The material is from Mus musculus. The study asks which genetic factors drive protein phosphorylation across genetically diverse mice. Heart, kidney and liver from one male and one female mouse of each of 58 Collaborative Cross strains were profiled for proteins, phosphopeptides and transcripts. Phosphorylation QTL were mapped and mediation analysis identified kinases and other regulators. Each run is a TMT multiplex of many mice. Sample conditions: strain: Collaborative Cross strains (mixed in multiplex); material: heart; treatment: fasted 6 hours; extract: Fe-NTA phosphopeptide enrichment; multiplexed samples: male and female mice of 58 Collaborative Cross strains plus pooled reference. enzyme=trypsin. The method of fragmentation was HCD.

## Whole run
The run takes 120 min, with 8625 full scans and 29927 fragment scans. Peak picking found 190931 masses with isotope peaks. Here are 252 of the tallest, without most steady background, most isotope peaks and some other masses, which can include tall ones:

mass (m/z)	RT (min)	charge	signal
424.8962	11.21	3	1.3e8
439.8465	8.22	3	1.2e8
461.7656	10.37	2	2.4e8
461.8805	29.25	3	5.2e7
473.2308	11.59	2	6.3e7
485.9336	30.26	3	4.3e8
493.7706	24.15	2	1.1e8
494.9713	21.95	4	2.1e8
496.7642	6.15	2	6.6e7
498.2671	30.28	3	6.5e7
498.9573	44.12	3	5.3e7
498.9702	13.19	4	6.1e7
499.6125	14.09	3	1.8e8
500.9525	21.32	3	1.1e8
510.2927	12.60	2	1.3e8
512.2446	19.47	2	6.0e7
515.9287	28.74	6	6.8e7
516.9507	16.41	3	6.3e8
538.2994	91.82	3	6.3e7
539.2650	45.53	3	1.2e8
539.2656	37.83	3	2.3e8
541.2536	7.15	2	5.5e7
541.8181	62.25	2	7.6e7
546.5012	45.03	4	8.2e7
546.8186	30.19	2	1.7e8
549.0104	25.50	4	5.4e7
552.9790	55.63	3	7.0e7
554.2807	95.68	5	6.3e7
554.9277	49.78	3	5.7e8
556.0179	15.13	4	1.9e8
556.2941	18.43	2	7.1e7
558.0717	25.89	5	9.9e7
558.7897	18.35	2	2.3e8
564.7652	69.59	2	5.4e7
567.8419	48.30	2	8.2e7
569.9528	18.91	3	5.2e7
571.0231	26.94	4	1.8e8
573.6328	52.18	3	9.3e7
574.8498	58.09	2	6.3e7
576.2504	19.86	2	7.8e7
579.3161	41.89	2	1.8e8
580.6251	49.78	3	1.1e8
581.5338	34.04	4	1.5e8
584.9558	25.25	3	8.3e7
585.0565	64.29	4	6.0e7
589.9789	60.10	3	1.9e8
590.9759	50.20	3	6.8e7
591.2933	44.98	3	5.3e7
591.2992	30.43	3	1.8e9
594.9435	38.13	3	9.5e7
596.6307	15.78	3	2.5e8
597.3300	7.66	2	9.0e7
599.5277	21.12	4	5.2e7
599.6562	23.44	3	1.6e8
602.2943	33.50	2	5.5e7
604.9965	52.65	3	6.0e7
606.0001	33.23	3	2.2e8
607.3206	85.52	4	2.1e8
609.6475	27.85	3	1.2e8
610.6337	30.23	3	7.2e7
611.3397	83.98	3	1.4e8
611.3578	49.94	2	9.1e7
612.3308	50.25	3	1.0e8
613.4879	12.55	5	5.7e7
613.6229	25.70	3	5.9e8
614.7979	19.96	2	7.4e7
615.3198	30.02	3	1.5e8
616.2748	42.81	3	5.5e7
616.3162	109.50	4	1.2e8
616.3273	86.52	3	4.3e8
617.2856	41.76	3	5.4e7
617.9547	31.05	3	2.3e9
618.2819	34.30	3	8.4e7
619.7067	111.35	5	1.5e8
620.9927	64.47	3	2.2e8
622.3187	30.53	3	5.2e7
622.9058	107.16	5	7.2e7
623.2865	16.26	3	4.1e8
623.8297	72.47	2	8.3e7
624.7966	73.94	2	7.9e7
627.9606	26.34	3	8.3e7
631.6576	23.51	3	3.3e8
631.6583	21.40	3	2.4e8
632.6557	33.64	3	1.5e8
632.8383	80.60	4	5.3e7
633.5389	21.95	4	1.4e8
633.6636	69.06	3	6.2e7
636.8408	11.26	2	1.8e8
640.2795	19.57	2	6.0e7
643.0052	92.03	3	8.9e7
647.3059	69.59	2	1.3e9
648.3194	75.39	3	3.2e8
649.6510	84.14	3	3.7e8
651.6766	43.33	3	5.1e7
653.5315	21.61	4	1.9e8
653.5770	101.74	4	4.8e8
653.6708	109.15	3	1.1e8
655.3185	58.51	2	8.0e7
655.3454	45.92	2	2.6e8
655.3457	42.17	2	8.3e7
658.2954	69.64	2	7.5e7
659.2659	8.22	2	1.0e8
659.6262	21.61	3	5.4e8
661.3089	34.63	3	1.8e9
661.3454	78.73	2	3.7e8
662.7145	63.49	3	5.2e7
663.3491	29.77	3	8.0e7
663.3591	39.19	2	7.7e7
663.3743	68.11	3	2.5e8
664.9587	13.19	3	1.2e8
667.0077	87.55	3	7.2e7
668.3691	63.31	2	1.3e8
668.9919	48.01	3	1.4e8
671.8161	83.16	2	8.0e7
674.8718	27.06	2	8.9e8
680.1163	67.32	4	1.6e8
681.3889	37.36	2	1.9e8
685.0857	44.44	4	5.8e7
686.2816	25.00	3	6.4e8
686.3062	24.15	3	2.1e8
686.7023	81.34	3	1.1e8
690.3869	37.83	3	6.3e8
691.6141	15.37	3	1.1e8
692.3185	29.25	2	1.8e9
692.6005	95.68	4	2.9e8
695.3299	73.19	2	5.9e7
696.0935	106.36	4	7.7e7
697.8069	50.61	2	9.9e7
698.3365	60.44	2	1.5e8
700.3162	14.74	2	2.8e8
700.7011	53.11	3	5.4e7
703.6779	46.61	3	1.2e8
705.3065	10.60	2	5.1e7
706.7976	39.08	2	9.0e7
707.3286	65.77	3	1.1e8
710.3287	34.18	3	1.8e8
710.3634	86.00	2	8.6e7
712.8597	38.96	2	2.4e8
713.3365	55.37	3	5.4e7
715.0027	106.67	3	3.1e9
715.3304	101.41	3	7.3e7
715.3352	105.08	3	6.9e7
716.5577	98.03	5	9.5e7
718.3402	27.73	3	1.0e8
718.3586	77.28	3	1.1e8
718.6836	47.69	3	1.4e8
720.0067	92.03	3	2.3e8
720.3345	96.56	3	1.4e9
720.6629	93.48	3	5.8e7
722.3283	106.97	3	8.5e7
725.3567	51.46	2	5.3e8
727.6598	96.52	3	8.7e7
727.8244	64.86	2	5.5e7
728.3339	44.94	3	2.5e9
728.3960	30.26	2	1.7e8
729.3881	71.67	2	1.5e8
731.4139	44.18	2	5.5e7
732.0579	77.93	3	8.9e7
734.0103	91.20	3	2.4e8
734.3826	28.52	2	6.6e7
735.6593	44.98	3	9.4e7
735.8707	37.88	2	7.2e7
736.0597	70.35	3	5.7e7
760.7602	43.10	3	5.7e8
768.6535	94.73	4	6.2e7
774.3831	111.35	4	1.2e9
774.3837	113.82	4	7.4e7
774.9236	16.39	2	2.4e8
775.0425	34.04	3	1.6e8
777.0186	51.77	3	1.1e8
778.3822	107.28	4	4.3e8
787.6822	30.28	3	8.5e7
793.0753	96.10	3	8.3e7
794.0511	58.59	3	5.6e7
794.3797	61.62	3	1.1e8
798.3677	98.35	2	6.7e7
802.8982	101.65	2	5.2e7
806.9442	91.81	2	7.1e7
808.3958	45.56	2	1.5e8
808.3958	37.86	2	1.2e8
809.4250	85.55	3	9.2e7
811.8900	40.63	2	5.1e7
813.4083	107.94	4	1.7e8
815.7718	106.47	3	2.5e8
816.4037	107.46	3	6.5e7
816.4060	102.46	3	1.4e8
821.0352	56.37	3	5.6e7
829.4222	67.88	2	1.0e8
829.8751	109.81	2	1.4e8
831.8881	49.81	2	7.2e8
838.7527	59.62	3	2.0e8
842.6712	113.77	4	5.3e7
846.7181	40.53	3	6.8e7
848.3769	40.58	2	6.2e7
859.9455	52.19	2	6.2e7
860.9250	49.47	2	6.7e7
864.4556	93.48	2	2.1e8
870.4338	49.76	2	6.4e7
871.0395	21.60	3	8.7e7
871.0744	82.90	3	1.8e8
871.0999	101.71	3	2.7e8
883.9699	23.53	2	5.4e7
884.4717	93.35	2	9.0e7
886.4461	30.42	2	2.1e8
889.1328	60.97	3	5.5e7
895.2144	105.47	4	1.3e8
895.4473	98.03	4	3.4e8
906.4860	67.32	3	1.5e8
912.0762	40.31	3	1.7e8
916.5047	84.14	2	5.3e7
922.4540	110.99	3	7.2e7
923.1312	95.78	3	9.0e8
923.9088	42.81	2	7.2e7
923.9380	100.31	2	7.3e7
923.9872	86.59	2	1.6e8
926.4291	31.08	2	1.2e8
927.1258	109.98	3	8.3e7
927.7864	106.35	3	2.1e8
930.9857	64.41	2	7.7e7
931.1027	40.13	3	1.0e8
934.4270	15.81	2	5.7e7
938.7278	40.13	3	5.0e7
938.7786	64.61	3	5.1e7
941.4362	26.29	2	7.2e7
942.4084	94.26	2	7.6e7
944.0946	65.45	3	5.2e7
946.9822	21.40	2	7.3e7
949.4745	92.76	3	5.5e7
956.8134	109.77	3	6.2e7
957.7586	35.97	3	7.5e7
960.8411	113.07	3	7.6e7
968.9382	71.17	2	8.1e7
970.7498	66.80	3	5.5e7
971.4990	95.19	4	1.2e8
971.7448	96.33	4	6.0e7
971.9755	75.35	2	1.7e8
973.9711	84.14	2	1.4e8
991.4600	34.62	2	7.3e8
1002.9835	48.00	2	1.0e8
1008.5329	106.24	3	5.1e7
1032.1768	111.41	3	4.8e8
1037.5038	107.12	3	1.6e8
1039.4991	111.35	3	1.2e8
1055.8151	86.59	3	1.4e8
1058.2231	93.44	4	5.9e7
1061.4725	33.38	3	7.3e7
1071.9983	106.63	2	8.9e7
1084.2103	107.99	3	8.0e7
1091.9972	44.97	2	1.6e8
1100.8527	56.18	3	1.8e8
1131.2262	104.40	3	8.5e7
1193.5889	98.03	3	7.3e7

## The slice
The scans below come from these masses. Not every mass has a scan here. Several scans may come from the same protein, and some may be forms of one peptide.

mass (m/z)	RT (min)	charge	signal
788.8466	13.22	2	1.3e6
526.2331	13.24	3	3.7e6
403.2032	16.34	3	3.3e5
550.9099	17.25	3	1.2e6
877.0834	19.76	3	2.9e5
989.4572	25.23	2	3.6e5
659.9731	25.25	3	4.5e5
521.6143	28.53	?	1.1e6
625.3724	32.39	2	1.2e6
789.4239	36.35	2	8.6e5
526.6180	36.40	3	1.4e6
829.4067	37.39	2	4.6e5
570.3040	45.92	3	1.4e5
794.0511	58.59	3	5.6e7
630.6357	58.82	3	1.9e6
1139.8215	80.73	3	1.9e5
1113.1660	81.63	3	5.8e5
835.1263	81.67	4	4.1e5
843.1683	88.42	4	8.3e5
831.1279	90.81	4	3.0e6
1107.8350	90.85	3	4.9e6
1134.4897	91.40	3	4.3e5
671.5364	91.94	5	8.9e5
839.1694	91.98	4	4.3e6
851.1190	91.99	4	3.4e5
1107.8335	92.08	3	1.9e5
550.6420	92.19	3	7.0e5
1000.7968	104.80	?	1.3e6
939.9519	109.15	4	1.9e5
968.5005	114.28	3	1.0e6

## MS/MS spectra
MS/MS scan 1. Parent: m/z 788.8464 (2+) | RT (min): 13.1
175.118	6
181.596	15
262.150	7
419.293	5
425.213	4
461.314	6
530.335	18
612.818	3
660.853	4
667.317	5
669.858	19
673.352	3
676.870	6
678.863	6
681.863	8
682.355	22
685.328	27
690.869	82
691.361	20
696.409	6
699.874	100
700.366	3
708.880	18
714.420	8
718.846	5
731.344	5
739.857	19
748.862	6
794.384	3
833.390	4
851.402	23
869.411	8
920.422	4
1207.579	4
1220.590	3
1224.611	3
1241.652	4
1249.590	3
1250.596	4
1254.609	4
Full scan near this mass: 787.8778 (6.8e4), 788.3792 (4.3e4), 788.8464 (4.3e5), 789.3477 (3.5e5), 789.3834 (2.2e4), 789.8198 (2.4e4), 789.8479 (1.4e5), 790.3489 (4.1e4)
Matches:
#1 (tmtpro)-RS(ph)PS(ph)PYYSR [near certain, 99%]
Source protein: Transformer-2 protein homolog alpha (Tra2a, Q6PFR5) (or a close relative)
Peaks accounted for: {"175.118": "y1", "262.150": "y2", "425.213": "y3", "461.314": "b1", "530.335": "b2-H3PO4", "667.317": "y5-H2O", "685.328": "y5", "739.857": "precursor-H3PO4++", "794.384": "b4-H3PO4", "851.402": "y7-H3PO4"}

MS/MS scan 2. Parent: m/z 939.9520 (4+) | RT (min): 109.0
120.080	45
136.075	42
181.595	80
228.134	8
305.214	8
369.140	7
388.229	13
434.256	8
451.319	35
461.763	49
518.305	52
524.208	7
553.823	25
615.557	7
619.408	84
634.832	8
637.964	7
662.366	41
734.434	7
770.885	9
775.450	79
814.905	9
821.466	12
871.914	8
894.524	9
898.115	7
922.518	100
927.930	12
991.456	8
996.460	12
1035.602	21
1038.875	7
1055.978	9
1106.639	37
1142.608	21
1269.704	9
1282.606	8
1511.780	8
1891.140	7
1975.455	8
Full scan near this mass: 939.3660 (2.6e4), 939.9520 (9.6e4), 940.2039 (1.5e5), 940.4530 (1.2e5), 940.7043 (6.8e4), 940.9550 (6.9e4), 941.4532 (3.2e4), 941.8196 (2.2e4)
Matches:
#1 (tmtpro)-ELDLFLAYYVQEQDSGQSGS(ph)PSHSDPAK(tmtpro) [very likely, 90%]
#2 (tmtpro)-ELDLFLAYYVQEQDSGQS(ph)GSPSHSDPAK(tmtpro) [long shot, 5%]
The peaks do not settle the modification site.
Source protein: Nuclear factor 1 B-type (Nfib, P97863)
Fragments explained for the leading candidate: {"120.080": "F immonium", "136.075": "Y immonium", "228.134": "internal-VQ", "305.214": "cleaved tag", "434.256": "b1", "451.319": "y1", "524.208": "internal-PSHSD", "619.408": "y3", "634.832": "y10-H3PO4++", "662.366": "b3", "734.434": "y4", "770.885": "y13-H3PO4++", "775.450": "b4", "821.466": "y5", "871.914": "y15-H3PO4++", "894.524": "a5", "922.518": "b5", "1035.602": "b6", "1106.639": "b7", "1142.608": "y8", "1269.704": "b8"}

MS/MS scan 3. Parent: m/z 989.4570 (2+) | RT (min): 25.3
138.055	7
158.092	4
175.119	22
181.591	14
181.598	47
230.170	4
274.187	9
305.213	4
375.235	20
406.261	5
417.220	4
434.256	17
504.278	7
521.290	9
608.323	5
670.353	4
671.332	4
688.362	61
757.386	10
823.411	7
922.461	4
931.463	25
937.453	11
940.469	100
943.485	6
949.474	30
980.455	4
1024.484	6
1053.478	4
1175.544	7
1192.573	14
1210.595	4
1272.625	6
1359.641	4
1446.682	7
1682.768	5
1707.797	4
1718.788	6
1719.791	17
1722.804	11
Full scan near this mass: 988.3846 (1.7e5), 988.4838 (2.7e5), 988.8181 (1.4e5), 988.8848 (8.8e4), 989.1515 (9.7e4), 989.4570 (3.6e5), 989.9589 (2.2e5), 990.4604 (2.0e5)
Matches:
#1 (tmtpro)-ESSTNNSVS(ph)PSESLR [near certain, 99%]
Source protein: Transducin-like enhancer protein 3 (Tle3, Q08122)
Peaks accounted for: {"158.092": "y1-NH3", "175.119": "y1", "305.213": "cleaved tag", "375.235": "y3", "406.261": "a1", "434.256": "b1", "504.278": "y4", "521.290": "b2", "608.323": "b3", "670.353": "y6-H2O", "671.332": "y6-NH3", "688.362": "y6", "757.386": "y7-H3PO4", "823.411": "b5", "937.453": "b6", "940.469": "precursor-H3PO4++", "943.485": "y9-H3PO4", "980.455": "precursor-H2O++", "1024.484": "b7", "1192.573": "b9-H3PO4", "1272.625": "y12-H3PO4", "1359.641": "y13-H3PO4", "1446.682": "y14-H3PO4"}

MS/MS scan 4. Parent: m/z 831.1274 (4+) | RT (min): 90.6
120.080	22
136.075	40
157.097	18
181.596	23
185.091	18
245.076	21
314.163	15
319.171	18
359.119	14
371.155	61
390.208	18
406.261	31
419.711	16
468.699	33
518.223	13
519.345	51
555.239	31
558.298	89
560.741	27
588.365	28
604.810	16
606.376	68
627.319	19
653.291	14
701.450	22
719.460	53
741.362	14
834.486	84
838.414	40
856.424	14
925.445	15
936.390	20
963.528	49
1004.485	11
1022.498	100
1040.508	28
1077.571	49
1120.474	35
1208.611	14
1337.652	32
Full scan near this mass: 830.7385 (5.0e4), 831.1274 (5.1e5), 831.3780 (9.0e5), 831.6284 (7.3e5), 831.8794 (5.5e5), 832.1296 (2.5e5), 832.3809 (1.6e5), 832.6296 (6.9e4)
Matches:
#1 (tmtpro)-TISIDENMEPSPTGDFYPSPNS(ph)PAAGSR [near certain, 99%]
Source protein: Nuclear factor 1 B-type (Nfib, P97863)
Peaks accounted for: {"120.080": "F immonium", "136.075": "Y immonium", "157.097": "internal-PS-CO", "185.091": "internal-PS", "245.076": "internal-DE", "314.163": "y7-H3PO4++", "319.171": "y3", "359.119": "internal-DEN", "371.155": "internal-PTGD", "390.208": "y4", "406.261": "b1", "419.711": "y9-H3PO4++", "468.699": "y9++", "518.223": "internal-PTGDF", "519.345": "b2", "555.239": "internal-PSPTGD", "558.298": "y6", "560.741": "y11++", "588.365": "b3-H2O", "606.376": "b3", "627.319": "y7-H3PO4", "701.450": "b4-H2O", "719.460": "b4", "741.362": "y8-H3PO4", "834.486": "b5", "838.414": "y9-H3PO4", "925.445": "y10-H3PO4", "936.390": "y9", "963.528": "b6", "1022.498": "y11-H3PO4", "1077.571": "b7", "1120.474": "y11", "1208.611": "b8", "1337.652": "b9"}

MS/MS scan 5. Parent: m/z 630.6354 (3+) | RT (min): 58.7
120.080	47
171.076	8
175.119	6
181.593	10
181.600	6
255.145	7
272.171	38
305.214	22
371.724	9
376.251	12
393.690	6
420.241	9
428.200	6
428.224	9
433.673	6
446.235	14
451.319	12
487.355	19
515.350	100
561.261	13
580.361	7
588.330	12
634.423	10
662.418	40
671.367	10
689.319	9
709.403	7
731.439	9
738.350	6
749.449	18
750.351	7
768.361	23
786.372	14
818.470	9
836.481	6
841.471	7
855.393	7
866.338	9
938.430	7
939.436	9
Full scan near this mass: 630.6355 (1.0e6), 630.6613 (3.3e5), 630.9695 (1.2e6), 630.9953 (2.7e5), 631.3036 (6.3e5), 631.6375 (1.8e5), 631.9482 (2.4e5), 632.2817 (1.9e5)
Matches:
#1 (tmtpro)-PLFSSTS(ph)PQDSSPR [near certain, 98%]
Source protein: Nuclear factor 1 B-type (Nfib, P97863)
Peaks accounted for: {"120.080": "F immonium", "175.119": "y1", "255.145": "y2-NH3", "272.171": "y2", "305.214": "cleaved tag", "393.690": "y7++", "428.200": "y8-H3PO4++", "428.224": "y4-H2O", "446.235": "y4", "487.355": "a2", "515.350": "b2", "561.261": "y5", "634.423": "a3", "662.418": "b3", "689.319": "y6", "731.439": "b4-H2O", "749.449": "b4", "768.361": "y7-H2O", "786.372": "y7", "818.470": "b5-H2O", "836.481": "b5", "855.393": "y8-H3PO4"}

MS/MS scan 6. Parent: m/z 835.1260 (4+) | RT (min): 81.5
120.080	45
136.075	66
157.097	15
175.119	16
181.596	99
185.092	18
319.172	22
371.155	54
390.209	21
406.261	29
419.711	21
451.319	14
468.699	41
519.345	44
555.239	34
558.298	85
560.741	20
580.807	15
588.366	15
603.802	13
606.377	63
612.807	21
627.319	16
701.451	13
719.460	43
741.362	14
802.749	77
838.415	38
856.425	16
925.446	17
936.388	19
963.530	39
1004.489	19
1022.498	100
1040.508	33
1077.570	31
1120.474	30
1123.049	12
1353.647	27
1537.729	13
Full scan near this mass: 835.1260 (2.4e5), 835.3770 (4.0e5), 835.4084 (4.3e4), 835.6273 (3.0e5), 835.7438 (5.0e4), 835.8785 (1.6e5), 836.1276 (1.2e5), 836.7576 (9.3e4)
Compared with scan 4, the neutral mass is about 15.99 Da heavier. Shared peaks include that scan's b7, y3, y4, y6, y9, y9++, y11 and y11++. Shifted by that mass: that scan's b9 to 1353.647.
Matches:
#1 (tmtpro)-TISIDENM(ox)EPSPTGDFYPSPNS(ph)PAAGSR [near certain, 99%]
Source protein: Nuclear factor 1 B-type (Nfib, P97863)
Peaks accounted for: {"120.080": "F immonium", "136.075": "Y immonium", "157.097": "internal-PS-CO", "175.119": "y1", "185.092": "internal-PS", "319.172": "y3", "371.155": "internal-PTGD", "390.209": "y4", "406.261": "b1", "419.711": "y9-H3PO4++", "468.699": "y9++", "519.345": "b2", "555.239": "internal-PSPTGD", "558.298": "y6", "560.741": "y11++", "588.366": "b3-H2O", "606.377": "b3", "627.319": "y7-H3PO4", "701.451": "b4-H2O", "719.460": "b4", "741.362": "y8-H3PO4", "838.415": "y9-H3PO4", "925.446": "y10-H3PO4", "936.388": "y9", "963.530": "b6", "1022.498": "y11-H3PO4", "1077.570": "b7", "1120.474": "y11", "1353.647": "b9", "1537.729": "b11"}

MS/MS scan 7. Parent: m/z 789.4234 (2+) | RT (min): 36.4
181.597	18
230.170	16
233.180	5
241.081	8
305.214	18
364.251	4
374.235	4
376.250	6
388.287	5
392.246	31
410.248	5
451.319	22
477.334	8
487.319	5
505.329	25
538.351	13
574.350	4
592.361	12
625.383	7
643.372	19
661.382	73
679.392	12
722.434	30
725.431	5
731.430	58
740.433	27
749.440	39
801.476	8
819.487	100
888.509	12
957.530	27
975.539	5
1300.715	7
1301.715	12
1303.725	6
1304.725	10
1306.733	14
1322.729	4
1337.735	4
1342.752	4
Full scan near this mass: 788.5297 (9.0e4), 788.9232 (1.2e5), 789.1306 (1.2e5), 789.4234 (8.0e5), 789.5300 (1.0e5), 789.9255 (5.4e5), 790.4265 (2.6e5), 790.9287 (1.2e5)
Matches:
#1 (tmtpro)-SLSS(ph)PPSSK(tmtpro) [near certain, 99%]
Source protein: Nuclear factor 1 B-type (Nfib, P97863)
Peaks accounted for: {"305.214": "cleaved tag", "364.251": "a1", "392.246": "b1", "410.248": "y5++", "451.319": "y1", "477.334": "a2", "487.319": "b2-H2O", "505.329": "b2", "538.351": "y2", "574.350": "b3-H2O", "592.361": "b3", "625.383": "y3", "661.382": "b4-H3PO4", "722.434": "y4", "740.433": "precursor-H3PO4++", "801.476": "y5-H2O", "819.487": "y5", "888.509": "y6-H3PO4", "975.539": "y7-H3PO4"}

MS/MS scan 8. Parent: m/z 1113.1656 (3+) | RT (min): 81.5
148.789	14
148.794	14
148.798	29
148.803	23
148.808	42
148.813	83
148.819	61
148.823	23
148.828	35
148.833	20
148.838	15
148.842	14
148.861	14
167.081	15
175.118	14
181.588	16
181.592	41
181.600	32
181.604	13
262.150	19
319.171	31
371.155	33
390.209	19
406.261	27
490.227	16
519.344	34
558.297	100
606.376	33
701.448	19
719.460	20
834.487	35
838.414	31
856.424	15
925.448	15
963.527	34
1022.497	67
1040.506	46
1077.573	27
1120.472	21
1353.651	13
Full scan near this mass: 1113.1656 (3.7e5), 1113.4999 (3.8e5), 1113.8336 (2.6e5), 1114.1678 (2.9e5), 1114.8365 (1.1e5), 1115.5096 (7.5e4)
Same neutral mass as scan 6, in a different charge state and at about the same time. A modification may sit on another residue here, which would move the fragments between the two sites. The peaks in common include scan 6's b6, b7, b9, y1, y3, y4, y6 and y11.
Matches:
#1 (tmtpro)-TISIDENM(ox)EPSPTGDFYPS(ph)PNSPAAGSR [toss-up, 50%]
#2 (tmtpro)-TISIDENM(ox)EPSPTGDFYPSPNS(ph)PAAGSR [toss-up, 45%]
The peaks do not settle the modification site.
Source protein: Nuclear factor 1 B-type (Nfib, P97863)
Fragments explained for the leading candidate: {"175.118": "y1", "262.150": "y2", "319.171": "y3", "371.155": "internal-PTGD", "390.209": "y4", "406.261": "b1", "519.344": "b2", "558.297": "y6", "606.376": "b3", "701.448": "b4-H2O", "719.460": "b4", "834.487": "b5", "838.414": "y9-H2O", "856.424": "y9", "925.448": "y10-H3PO4", "963.527": "b6", "1022.497": "y11-H3PO4", "1077.573": "b7", "1120.472": "y11", "1353.651": "b9"}

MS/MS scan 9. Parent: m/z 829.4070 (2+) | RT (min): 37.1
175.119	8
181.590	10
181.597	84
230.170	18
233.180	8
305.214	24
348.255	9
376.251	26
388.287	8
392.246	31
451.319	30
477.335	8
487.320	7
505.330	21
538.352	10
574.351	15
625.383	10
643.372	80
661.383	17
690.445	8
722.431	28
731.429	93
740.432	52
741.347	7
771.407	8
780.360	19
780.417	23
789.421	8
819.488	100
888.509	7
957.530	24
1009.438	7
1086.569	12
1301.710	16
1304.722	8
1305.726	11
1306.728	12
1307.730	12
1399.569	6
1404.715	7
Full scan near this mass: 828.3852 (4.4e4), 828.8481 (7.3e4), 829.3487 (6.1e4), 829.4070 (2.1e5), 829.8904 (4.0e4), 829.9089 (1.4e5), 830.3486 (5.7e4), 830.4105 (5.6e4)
Against scan 7, the neutral mass is about 79.97 Da heavier. Recurring here: scan 7's b1, b2, y1, y2, y3, y4 and y5.
Matches:
#1 (tmtpro)-SLS(ph)S(ph)PPSSK(tmtpro) [near certain, 99%]
Source protein: Nuclear factor 1 B-type (Nfib, P97863)
Peaks accounted for: {"305.214": "cleaved tag", "392.246": "b1", "451.319": "y1", "477.335": "a2", "487.320": "b2-H2O", "505.330": "b2", "538.352": "y2", "574.351": "b3-H3PO4", "625.383": "y3", "722.431": "y4", "741.347": "b4-H3PO4", "780.417": "precursor-H3PO4++", "819.488": "y5", "888.509": "y6-H3PO4"}

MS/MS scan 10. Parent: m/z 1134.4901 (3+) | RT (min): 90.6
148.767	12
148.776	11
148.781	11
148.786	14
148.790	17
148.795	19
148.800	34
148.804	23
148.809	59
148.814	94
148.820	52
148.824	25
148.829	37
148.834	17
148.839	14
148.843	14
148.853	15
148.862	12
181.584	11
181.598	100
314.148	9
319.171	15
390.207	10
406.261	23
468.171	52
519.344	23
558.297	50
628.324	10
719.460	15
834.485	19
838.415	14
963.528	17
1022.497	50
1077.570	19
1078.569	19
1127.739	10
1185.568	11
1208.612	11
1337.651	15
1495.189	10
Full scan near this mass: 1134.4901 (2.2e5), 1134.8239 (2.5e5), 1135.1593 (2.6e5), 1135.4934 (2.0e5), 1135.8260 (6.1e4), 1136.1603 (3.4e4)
Compared with scan 4, this peptide measures about 79.97 Da heavier. Shared peaks include scan 4's b5, b6, b7, b8, b9, y3, y4 and y6.
Matches:
#1 (tmtpro)-TISIDENMEPS(ph)PTGDFYPSPNS(ph)PAAGSR [very likely, 85%]
#2 (tmtpro)-TISIDENMEPSPT(ph)GDFYPSPNS(ph)PAAGSR [long shot, 10%]
#3 (tmtpro)-TISIDENMEPS(ph)PTGDFYPS(ph)PNSPAAGSR [long shot, 5%]
The peaks do not settle the modification site.
Source protein: Nuclear factor 1 B-type (Nfib, P97863)
Fragments explained for the leading candidate: {"319.171": "y3", "390.207": "y4", "406.261": "b1", "519.344": "b2", "558.297": "y6", "719.460": "b4", "834.485": "b5", "838.415": "y9-H3PO4", "963.528": "b6", "1022.497": "y11-H3PO4", "1077.570": "b7", "1078.569": "b7 isotope", "1185.568": "y12-H3PO4", "1208.612": "b8", "1337.651": "b9"}

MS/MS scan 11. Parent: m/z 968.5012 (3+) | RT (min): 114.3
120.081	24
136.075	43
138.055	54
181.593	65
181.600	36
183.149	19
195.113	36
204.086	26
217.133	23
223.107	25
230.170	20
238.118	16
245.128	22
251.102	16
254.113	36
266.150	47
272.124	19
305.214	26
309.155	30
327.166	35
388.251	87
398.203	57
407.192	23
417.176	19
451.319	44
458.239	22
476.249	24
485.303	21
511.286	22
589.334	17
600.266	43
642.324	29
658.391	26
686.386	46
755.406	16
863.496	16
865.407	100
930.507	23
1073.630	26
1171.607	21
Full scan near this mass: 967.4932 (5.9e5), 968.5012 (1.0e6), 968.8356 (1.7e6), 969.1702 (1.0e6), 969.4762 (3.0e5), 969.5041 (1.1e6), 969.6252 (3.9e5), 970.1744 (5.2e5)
Matches:
#1 (tmtpro)-TPPPPS(ph)PLPFPTQAILPPAPSSYF [toss-up, 45%]
#2 (tmtpro)-T(ph)PPPPSPLPFPTQAILPPAPSSYF [long shot, 15%]
The peaks do not settle the modification site.
Source protein: Nuclear factor 1 B-type (Nfib, P97863), if the peptide is right
Fragments explained for the leading candidate: {"120.081": "F immonium", "136.075": "Y immonium", "254.113": "internal-PSS-H2O", "266.150": "internal-PPA", "272.124": "internal-PSS", "305.214": "cleaved tag", "309.155": "internal-PTQ-H2O", "327.166": "internal-PTQ", "398.203": "internal-PTQA", "485.303": "b2-H2O", "511.286": "internal-PTQAI", "600.266": "y5", "642.324": "internal-PFPTQA", "863.496": "b6-H3PO4", "865.407": "y8", "1073.630": "b8-H3PO4", "1171.607": "b8"}

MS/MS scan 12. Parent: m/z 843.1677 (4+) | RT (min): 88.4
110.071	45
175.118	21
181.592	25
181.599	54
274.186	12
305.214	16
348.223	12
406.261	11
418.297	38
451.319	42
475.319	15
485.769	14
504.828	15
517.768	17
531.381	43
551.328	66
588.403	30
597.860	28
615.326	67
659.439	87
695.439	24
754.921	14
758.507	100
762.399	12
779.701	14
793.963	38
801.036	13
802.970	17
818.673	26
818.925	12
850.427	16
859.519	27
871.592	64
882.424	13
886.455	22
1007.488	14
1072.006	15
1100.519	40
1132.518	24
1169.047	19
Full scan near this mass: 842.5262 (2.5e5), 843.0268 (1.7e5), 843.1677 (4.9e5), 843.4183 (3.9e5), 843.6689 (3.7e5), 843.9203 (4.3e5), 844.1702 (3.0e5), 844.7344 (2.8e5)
Matches:
#1 (tmtpro)-LGIAVIHGEAQDAESDLVDGRHS(ph)PPM(ox)VR [likely, 80%]
#2 (tmtpro)-LGIAVIHGEAQDAES(ph)DLVDGRHSPPM(ox)VR [long shot, 10%]
The peaks do not settle the modification site.
Source protein: Phosphoribosyl pyrophosphate synthase-associated protein 2 (Prpsap2, Q8R574)
Fragments explained for the leading candidate: {"110.071": "H immonium", "175.118": "y1", "274.186": "y2", "305.214": "cleaved tag", "418.297": "b1", "475.319": "b2", "504.828": "b7++", "517.768": "y9-H3PO4++", "551.328": "y5-CH4SO", "588.403": "b3", "597.860": "b9++", "615.326": "y5", "659.439": "b4", "754.921": "b12++", "758.507": "b5", "818.673": "precursor-H3PO4++++", "818.925": "precursor-H3PO4++++ isotope", "871.592": "b6", "882.424": "y16-H3PO4++"}

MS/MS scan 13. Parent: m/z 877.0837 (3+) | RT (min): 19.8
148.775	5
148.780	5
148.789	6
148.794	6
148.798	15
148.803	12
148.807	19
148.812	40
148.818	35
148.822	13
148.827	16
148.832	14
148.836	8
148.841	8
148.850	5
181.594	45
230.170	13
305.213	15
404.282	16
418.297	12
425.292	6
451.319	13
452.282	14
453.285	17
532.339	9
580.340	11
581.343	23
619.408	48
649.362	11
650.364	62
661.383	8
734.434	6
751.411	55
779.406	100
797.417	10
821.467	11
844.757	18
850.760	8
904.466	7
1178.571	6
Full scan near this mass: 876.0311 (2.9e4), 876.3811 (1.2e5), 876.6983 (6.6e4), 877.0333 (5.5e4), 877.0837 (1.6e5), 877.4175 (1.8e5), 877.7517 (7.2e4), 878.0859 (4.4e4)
Matches:
#1 (tmtpro)-VQEQDS(ph)GQSGSPSHSDPAK(tmtpro) [toss-up, 40%]
#2 (tmtpro)-VQEQDSGQSGSPS(ph)HSDPAK(tmtpro) [long shot, 20%]
#3 (tmtpro)-VQEQDSGQSGS(ph)PSHSDPAK(tmtpro) [long shot, 20%]
#4 (tmtpro)-VQEQDSGQS(ph)GSPSHSDPAK(tmtpro) [long shot, 10%]
The peaks do not settle the modification site.
Source protein: Nuclear factor 1 B-type (Nfib, P97863)
Fragments explained for the leading candidate: {"305.213": "cleaved tag", "404.282": "b1", "451.319": "y1", "532.339": "b2", "619.408": "y3", "661.383": "b3", "734.434": "y4", "821.467": "y5", "904.466": "b5"}

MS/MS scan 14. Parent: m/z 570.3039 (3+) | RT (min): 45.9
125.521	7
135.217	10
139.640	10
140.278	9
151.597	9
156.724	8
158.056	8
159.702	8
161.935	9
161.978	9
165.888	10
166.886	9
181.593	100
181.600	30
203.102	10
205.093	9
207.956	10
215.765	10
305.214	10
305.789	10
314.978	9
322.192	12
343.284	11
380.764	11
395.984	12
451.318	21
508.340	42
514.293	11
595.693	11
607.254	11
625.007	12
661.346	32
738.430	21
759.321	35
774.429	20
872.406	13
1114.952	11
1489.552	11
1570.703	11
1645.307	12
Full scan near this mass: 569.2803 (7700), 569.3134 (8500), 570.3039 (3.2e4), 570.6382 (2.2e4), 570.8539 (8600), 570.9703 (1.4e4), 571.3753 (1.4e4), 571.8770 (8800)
Matches:
#1 (tmtpro)-AS(ph)SEIVTEGK(tmtpro) [toss-up, 55%]
#2 (tmtpro)-ASS(ph)EIVTEGK(tmtpro) [toss-up, 45%]
The peaks do not settle the modification site.
Source protein: Sentrin-specific protease 7 (Senp7, Q8BUH8)
Fragments explained for the leading candidate: {"305.214": "cleaved tag", "451.318": "y1", "508.340": "y2", "661.346": "b4-H3PO4", "738.430": "y4", "759.321": "b4", "774.429": "b5-H3PO4", "872.406": "b5"}

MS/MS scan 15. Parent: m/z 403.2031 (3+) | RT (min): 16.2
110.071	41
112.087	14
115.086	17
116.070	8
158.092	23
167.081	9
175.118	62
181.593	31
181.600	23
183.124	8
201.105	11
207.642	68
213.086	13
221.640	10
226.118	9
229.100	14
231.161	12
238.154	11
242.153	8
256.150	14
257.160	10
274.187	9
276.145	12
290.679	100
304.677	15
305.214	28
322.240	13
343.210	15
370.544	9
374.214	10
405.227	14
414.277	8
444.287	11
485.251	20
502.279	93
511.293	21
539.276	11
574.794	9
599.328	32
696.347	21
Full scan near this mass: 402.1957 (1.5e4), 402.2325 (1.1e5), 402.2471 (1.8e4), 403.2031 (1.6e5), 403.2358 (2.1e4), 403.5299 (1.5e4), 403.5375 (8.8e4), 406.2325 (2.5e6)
Matches:
#1 (tmtpro)-HS(ph)PPMVR [near certain, 99%]
Source protein: Phosphoribosyl pyrophosphate synthase-associated protein 2 (Prpsap2, Q8R574)
Peaks accounted for: {"110.071": "H immonium", "112.087": "R-NH3 immonium", "158.092": "y1-NH3", "175.118": "y1", "201.105": "internal-PM-CO", "221.640": "b1++", "229.100": "internal-PM", "256.150": "b2-H3PO4++", "257.160": "y2-NH3", "274.187": "y2", "304.677": "b3-H3PO4++", "305.214": "cleaved tag", "370.544": "precursor-H3PO4+++", "405.227": "y3", "414.277": "a1", "485.251": "y4-NH3", "502.279": "y4", "511.293": "b2-H3PO4", "599.328": "y5"}

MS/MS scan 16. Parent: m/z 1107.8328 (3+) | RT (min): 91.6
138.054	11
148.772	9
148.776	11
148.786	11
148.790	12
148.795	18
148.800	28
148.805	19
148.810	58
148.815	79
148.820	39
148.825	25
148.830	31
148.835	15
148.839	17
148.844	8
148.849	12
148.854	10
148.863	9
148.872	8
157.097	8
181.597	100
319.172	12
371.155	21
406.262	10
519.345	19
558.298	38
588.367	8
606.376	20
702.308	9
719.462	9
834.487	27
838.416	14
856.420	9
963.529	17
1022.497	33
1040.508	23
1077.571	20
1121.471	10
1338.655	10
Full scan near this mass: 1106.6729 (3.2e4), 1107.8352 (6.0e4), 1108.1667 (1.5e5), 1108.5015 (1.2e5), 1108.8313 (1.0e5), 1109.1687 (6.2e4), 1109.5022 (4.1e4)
Matches:
#1 (tmtpro)-TISIDENMEPS(ph)PTGDFYPSPNSPAAGSR [toss-up, 45%]
#2 (tmtpro)-TISIDENMEPSPTGDFYPSPNS(ph)PAAGSR [long shot, 15%]
#3 (tmtpro)-TISIDENMEPSPTGDFY(ph)PSPNSPAAGSR [long shot, 15%]
#4 (tmtpro)-TISIDENMEPSPTGDFYPS(ph)PNSPAAGSR [long shot, 10%]
The peaks do not settle the modification site.
Source protein: Nuclear factor 1 B-type (Nfib, P97863)
Fragments explained for the leading candidate: {"319.172": "y3", "371.155": "internal-PTGD", "406.262": "b1", "519.345": "b2", "558.298": "y6", "588.367": "b3-H2O", "606.376": "b3", "719.462": "b4", "834.487": "b5", "838.416": "y9-H2O", "856.420": "y9", "963.529": "b6", "1022.497": "y11-H2O", "1040.508": "y11", "1077.571": "b7"}

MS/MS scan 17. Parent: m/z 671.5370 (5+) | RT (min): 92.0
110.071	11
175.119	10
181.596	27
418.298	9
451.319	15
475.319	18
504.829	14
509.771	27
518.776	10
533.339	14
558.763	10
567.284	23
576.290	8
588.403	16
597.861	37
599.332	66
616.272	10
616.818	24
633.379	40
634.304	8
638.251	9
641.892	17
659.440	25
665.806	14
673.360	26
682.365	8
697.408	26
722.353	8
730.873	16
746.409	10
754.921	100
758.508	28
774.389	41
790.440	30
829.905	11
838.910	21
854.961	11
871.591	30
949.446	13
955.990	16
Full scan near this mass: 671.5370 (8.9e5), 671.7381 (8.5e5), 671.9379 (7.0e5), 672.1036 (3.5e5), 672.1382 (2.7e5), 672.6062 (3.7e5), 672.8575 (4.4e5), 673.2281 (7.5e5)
Matches:
#1 (tmtpro)-LGIAVIHGEAQDAESDLVDGRHS(ph)PPMVR [near certain, 99%]
Source protein: Phosphoribosyl pyrophosphate synthase-associated protein 2 (Prpsap2, Q8R574)
Peaks accounted for: {"110.071": "H immonium", "175.119": "y1", "418.298": "b1", "475.319": "b2", "504.829": "b7++", "509.771": "y9-H3PO4++", "533.339": "b8++", "558.763": "y9++", "567.284": "y10-H3PO4++", "588.403": "b3", "597.861": "b9++", "599.332": "y5", "616.272": "y10++", "616.818": "y11-H3PO4++", "633.379": "b10++", "659.440": "b4", "665.806": "y11++", "673.360": "y12-H3PO4++", "697.408": "b11++", "722.353": "y12++", "730.873": "y13-H3PO4++", "746.409": "b12-NH3++", "754.921": "b12++", "758.508": "b5", "774.389": "y14-H3PO4++", "790.440": "b13++", "838.910": "y15-H3PO4++", "854.961": "b14++", "871.591": "b6", "955.990": "b16++"}

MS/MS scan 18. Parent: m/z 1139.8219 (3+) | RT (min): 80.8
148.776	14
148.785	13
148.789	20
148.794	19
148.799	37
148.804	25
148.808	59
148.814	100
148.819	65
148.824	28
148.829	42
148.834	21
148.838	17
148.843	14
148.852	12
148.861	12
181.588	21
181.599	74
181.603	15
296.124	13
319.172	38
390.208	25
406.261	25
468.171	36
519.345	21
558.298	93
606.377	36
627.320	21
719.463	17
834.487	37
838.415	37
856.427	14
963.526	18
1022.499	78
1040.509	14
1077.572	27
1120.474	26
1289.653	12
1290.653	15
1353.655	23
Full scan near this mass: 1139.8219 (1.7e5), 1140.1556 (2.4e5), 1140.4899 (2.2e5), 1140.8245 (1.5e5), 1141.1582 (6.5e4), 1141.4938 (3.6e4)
Compared with scan 6, the neutral mass is about 79.97 Da heavier. Recurring here: scan 6's b4, b6, b7, b9, y3, y4, y6 and y11.
Matches:
#1 (tmtpro)-TISIDENM(ox)EPS(ph)PTGDFYPSPNS(ph)PAAGSR [likely, 80%]
#2 (tmtpro)-TISIDENM(ox)EPSPT(ph)GDFYPSPNS(ph)PAAGSR [long shot, 10%]
The peaks do not settle the modification site.
Source protein: Nuclear factor 1 B-type (Nfib, P97863)
Fragments explained for the leading candidate: {"319.172": "y3", "390.208": "y4", "406.261": "b1", "519.345": "b2", "558.298": "y6", "606.377": "b3", "627.320": "y7-H3PO4", "719.463": "b4", "834.487": "b5", "838.415": "y9-H3PO4", "963.526": "b6", "1022.499": "y11-H3PO4", "1077.572": "b7", "1120.474": "y11", "1289.653": "b9-CH4SO", "1290.653": "b9-CH4SO isotope", "1353.655": "b9"}

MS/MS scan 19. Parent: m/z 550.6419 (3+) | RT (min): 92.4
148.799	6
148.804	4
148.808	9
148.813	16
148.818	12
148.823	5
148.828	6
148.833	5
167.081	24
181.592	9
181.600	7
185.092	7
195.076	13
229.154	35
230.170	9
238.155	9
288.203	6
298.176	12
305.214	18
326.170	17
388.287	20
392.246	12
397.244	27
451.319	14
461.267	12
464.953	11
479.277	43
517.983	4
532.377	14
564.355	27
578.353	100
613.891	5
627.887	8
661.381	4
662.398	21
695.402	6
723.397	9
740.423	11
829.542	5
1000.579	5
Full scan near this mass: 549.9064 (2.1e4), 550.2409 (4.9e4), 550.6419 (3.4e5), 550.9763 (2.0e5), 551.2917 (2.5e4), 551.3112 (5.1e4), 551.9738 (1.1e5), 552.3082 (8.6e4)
Matches: unassigned

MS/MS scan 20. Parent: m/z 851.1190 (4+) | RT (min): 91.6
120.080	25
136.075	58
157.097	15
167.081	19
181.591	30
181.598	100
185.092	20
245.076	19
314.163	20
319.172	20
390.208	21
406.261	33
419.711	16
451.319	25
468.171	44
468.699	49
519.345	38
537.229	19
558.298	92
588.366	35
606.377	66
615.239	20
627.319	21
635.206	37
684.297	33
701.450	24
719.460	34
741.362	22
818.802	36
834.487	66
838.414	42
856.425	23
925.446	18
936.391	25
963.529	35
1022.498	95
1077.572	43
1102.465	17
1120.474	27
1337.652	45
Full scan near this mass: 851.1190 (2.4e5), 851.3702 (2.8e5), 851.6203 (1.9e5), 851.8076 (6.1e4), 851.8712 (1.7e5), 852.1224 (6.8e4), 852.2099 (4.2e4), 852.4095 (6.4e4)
Same neutral mass as scan 10, at another charge. Shared peaks include that scan's b4, b5, b6, b7, b9, y3, y4 and y6.
Matches:
#1 (tmtpro)-TISIDENMEPS(ph)PTGDFYPSPNS(ph)PAAGSR [very likely, 85%]
#2 (tmtpro)-TISIDENMEPSPT(ph)GDFYPSPNS(ph)PAAGSR [long shot, 10%]
The peaks do not settle the modification site.
Source protein: Nuclear factor 1 B-type (Nfib, P97863)
Fragments explained for the leading candidate: {"120.080": "F immonium", "136.075": "Y immonium", "157.097": "internal-PS-CO", "167.081": "internal-PS-H2O", "185.092": "internal-PS", "245.076": "internal-DE", "314.163": "y7-H3PO4++", "319.172": "y3", "390.208": "y4", "406.261": "b1", "419.711": "y9-H3PO4++", "468.699": "y9++", "519.345": "b2", "558.298": "y6", "588.366": "b3-H2O", "606.377": "b3", "627.319": "y7-H3PO4", "635.206": "internal-PS(ph)PTGD", "701.450": "b4-H2O", "719.460": "b4", "741.362": "y8-H3PO4", "834.487": "b5", "838.414": "y9-H3PO4", "925.446": "y10-H3PO4", "936.391": "y9", "963.529": "b6", "1022.498": "y11-H3PO4", "1077.572": "b7", "1102.465": "y11-H2O", "1120.474": "y11", "1337.652": "b9"}

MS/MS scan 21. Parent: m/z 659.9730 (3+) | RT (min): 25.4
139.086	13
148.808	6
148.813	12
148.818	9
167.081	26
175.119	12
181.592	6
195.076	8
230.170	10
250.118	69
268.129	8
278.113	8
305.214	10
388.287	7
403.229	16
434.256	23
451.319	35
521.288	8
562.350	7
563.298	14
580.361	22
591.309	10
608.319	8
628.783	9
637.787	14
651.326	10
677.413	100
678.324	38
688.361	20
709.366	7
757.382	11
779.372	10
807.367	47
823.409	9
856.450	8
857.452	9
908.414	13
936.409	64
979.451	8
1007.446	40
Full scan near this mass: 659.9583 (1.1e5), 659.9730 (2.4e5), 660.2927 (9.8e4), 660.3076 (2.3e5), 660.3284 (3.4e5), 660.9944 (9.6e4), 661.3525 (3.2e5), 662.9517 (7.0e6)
The same neutral mass as scan 3, at another charge and at about the same time. Recurring here: that scan's b1, b2, b3, b5, y1 and y6.
Matches:
#1 (tmtpro)-ESSTNNSVS(ph)PSESLR [very likely, 95%]
Source protein: Transducin-like enhancer protein 3 (Tle3, Q08122)
Peaks accounted for: {"175.119": "y1", "305.214": "cleaved tag", "434.256": "b1", "521.288": "b2", "591.309": "y5", "608.319": "b3", "688.361": "y6", "709.366": "b4", "757.382": "y7-H3PO4", "823.409": "b5", "856.450": "y8-H3PO4", "936.409": "y8-H2O"}

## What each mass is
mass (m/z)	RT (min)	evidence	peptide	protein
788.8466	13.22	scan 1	(tmtpro)-RS(ph)PS(ph)PYYSR	Tra2a (or a close relative)
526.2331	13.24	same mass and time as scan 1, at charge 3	(tmtpro)-RS(ph)PS(ph)PYYSR	Tra2a (or a close relative)
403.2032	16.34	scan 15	(tmtpro)-HS(ph)PPMVR	Prpsap2
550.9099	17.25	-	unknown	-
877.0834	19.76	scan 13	(tmtpro)-VQEQDS(ph)GQSGSPSHSDPAK(tmtpro) (site uncertain)	Nfib
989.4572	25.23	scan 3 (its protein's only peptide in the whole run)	(tmtpro)-ESSTNNSVS(ph)PSESLR	Tle3 (rests on one peptide)
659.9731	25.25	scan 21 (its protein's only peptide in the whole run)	(tmtpro)-ESSTNNSVS(ph)PSESLR	Tle3 (rests on one peptide)
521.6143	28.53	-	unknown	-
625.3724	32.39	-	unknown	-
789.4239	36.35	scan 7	(tmtpro)-SLSS(ph)PPSSK(tmtpro)	Nfib
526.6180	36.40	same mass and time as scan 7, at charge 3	(tmtpro)-SLSS(ph)PPSSK(tmtpro)	Nfib
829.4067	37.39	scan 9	(tmtpro)-SLS(ph)S(ph)PPSSK(tmtpro)	Nfib
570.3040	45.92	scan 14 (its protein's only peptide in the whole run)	(tmtpro)-AS(ph)SEIVTEGK(tmtpro) (site uncertain)	Senp7 (rests on one peptide)
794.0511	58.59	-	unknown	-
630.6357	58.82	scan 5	(tmtpro)-PLFSSTS(ph)PQDSSPR	Nfib
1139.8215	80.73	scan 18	(tmtpro)-TISIDENM(ox)EPS(ph)PTGDFYPSPNS(ph)PAAGSR (site uncertain)	Nfib
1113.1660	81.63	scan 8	(tmtpro)-TISIDENM(ox)EPSPTGDFYPS(ph)PNSPAAGSR (site uncertain)	Nfib
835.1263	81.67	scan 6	(tmtpro)-TISIDENM(ox)EPSPTGDFYPSPNS(ph)PAAGSR	Nfib
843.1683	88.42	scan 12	(tmtpro)-LGIAVIHGEAQDAESDLVDGRHS(ph)PPM(ox)VR (site uncertain)	Prpsap2
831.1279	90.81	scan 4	(tmtpro)-TISIDENMEPSPTGDFYPSPNS(ph)PAAGSR	Nfib
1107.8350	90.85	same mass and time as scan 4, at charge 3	(tmtpro)-TISIDENMEPSPTGDFYPSPNS(ph)PAAGSR	Nfib
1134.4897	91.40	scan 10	(tmtpro)-TISIDENMEPS(ph)PTGDFYPSPNS(ph)PAAGSR (site uncertain)	Nfib
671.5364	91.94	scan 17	(tmtpro)-LGIAVIHGEAQDAESDLVDGRHS(ph)PPMVR	Prpsap2
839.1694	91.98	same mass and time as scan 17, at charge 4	(tmtpro)-LGIAVIHGEAQDAESDLVDGRHS(ph)PPMVR	Prpsap2
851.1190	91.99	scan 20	(tmtpro)-TISIDENMEPS(ph)PTGDFYPSPNS(ph)PAAGSR (site uncertain)	Nfib
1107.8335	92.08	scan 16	(tmtpro)-TISIDENMEPS(ph)PTGDFYPSPNSPAAGSR (site uncertain)	Nfib
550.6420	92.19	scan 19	unknown	-
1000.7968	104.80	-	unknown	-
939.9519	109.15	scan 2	(tmtpro)-ELDLFLAYYVQEQDSGQSGS(ph)PSHSDPAK(tmtpro) (site uncertain)	Nfib
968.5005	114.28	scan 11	(tmtpro)-TPPPPS(ph)PLPFPTQAILPPAPSSYF (only a guess)	Nfib, if the peptide is right

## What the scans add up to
- Scans 2, 4, 5, 6, 7, 8, 9, 10, 13, 16, 18 and 20: 5 peptides of Nuclear factor 1 B-type (Nfib, P97863). These scans cover residues 175-202, 262-270, 274-301 and 322-335 of its 570 residues. Scan 11 may belong here too.
- Scans 12, 15 and 17: 2 peptides of Phosphoribosyl pyrophosphate synthase-associated protein 2 (Prpsap2, Q8R574). These scans cover residues 205-232 of its 369 residues.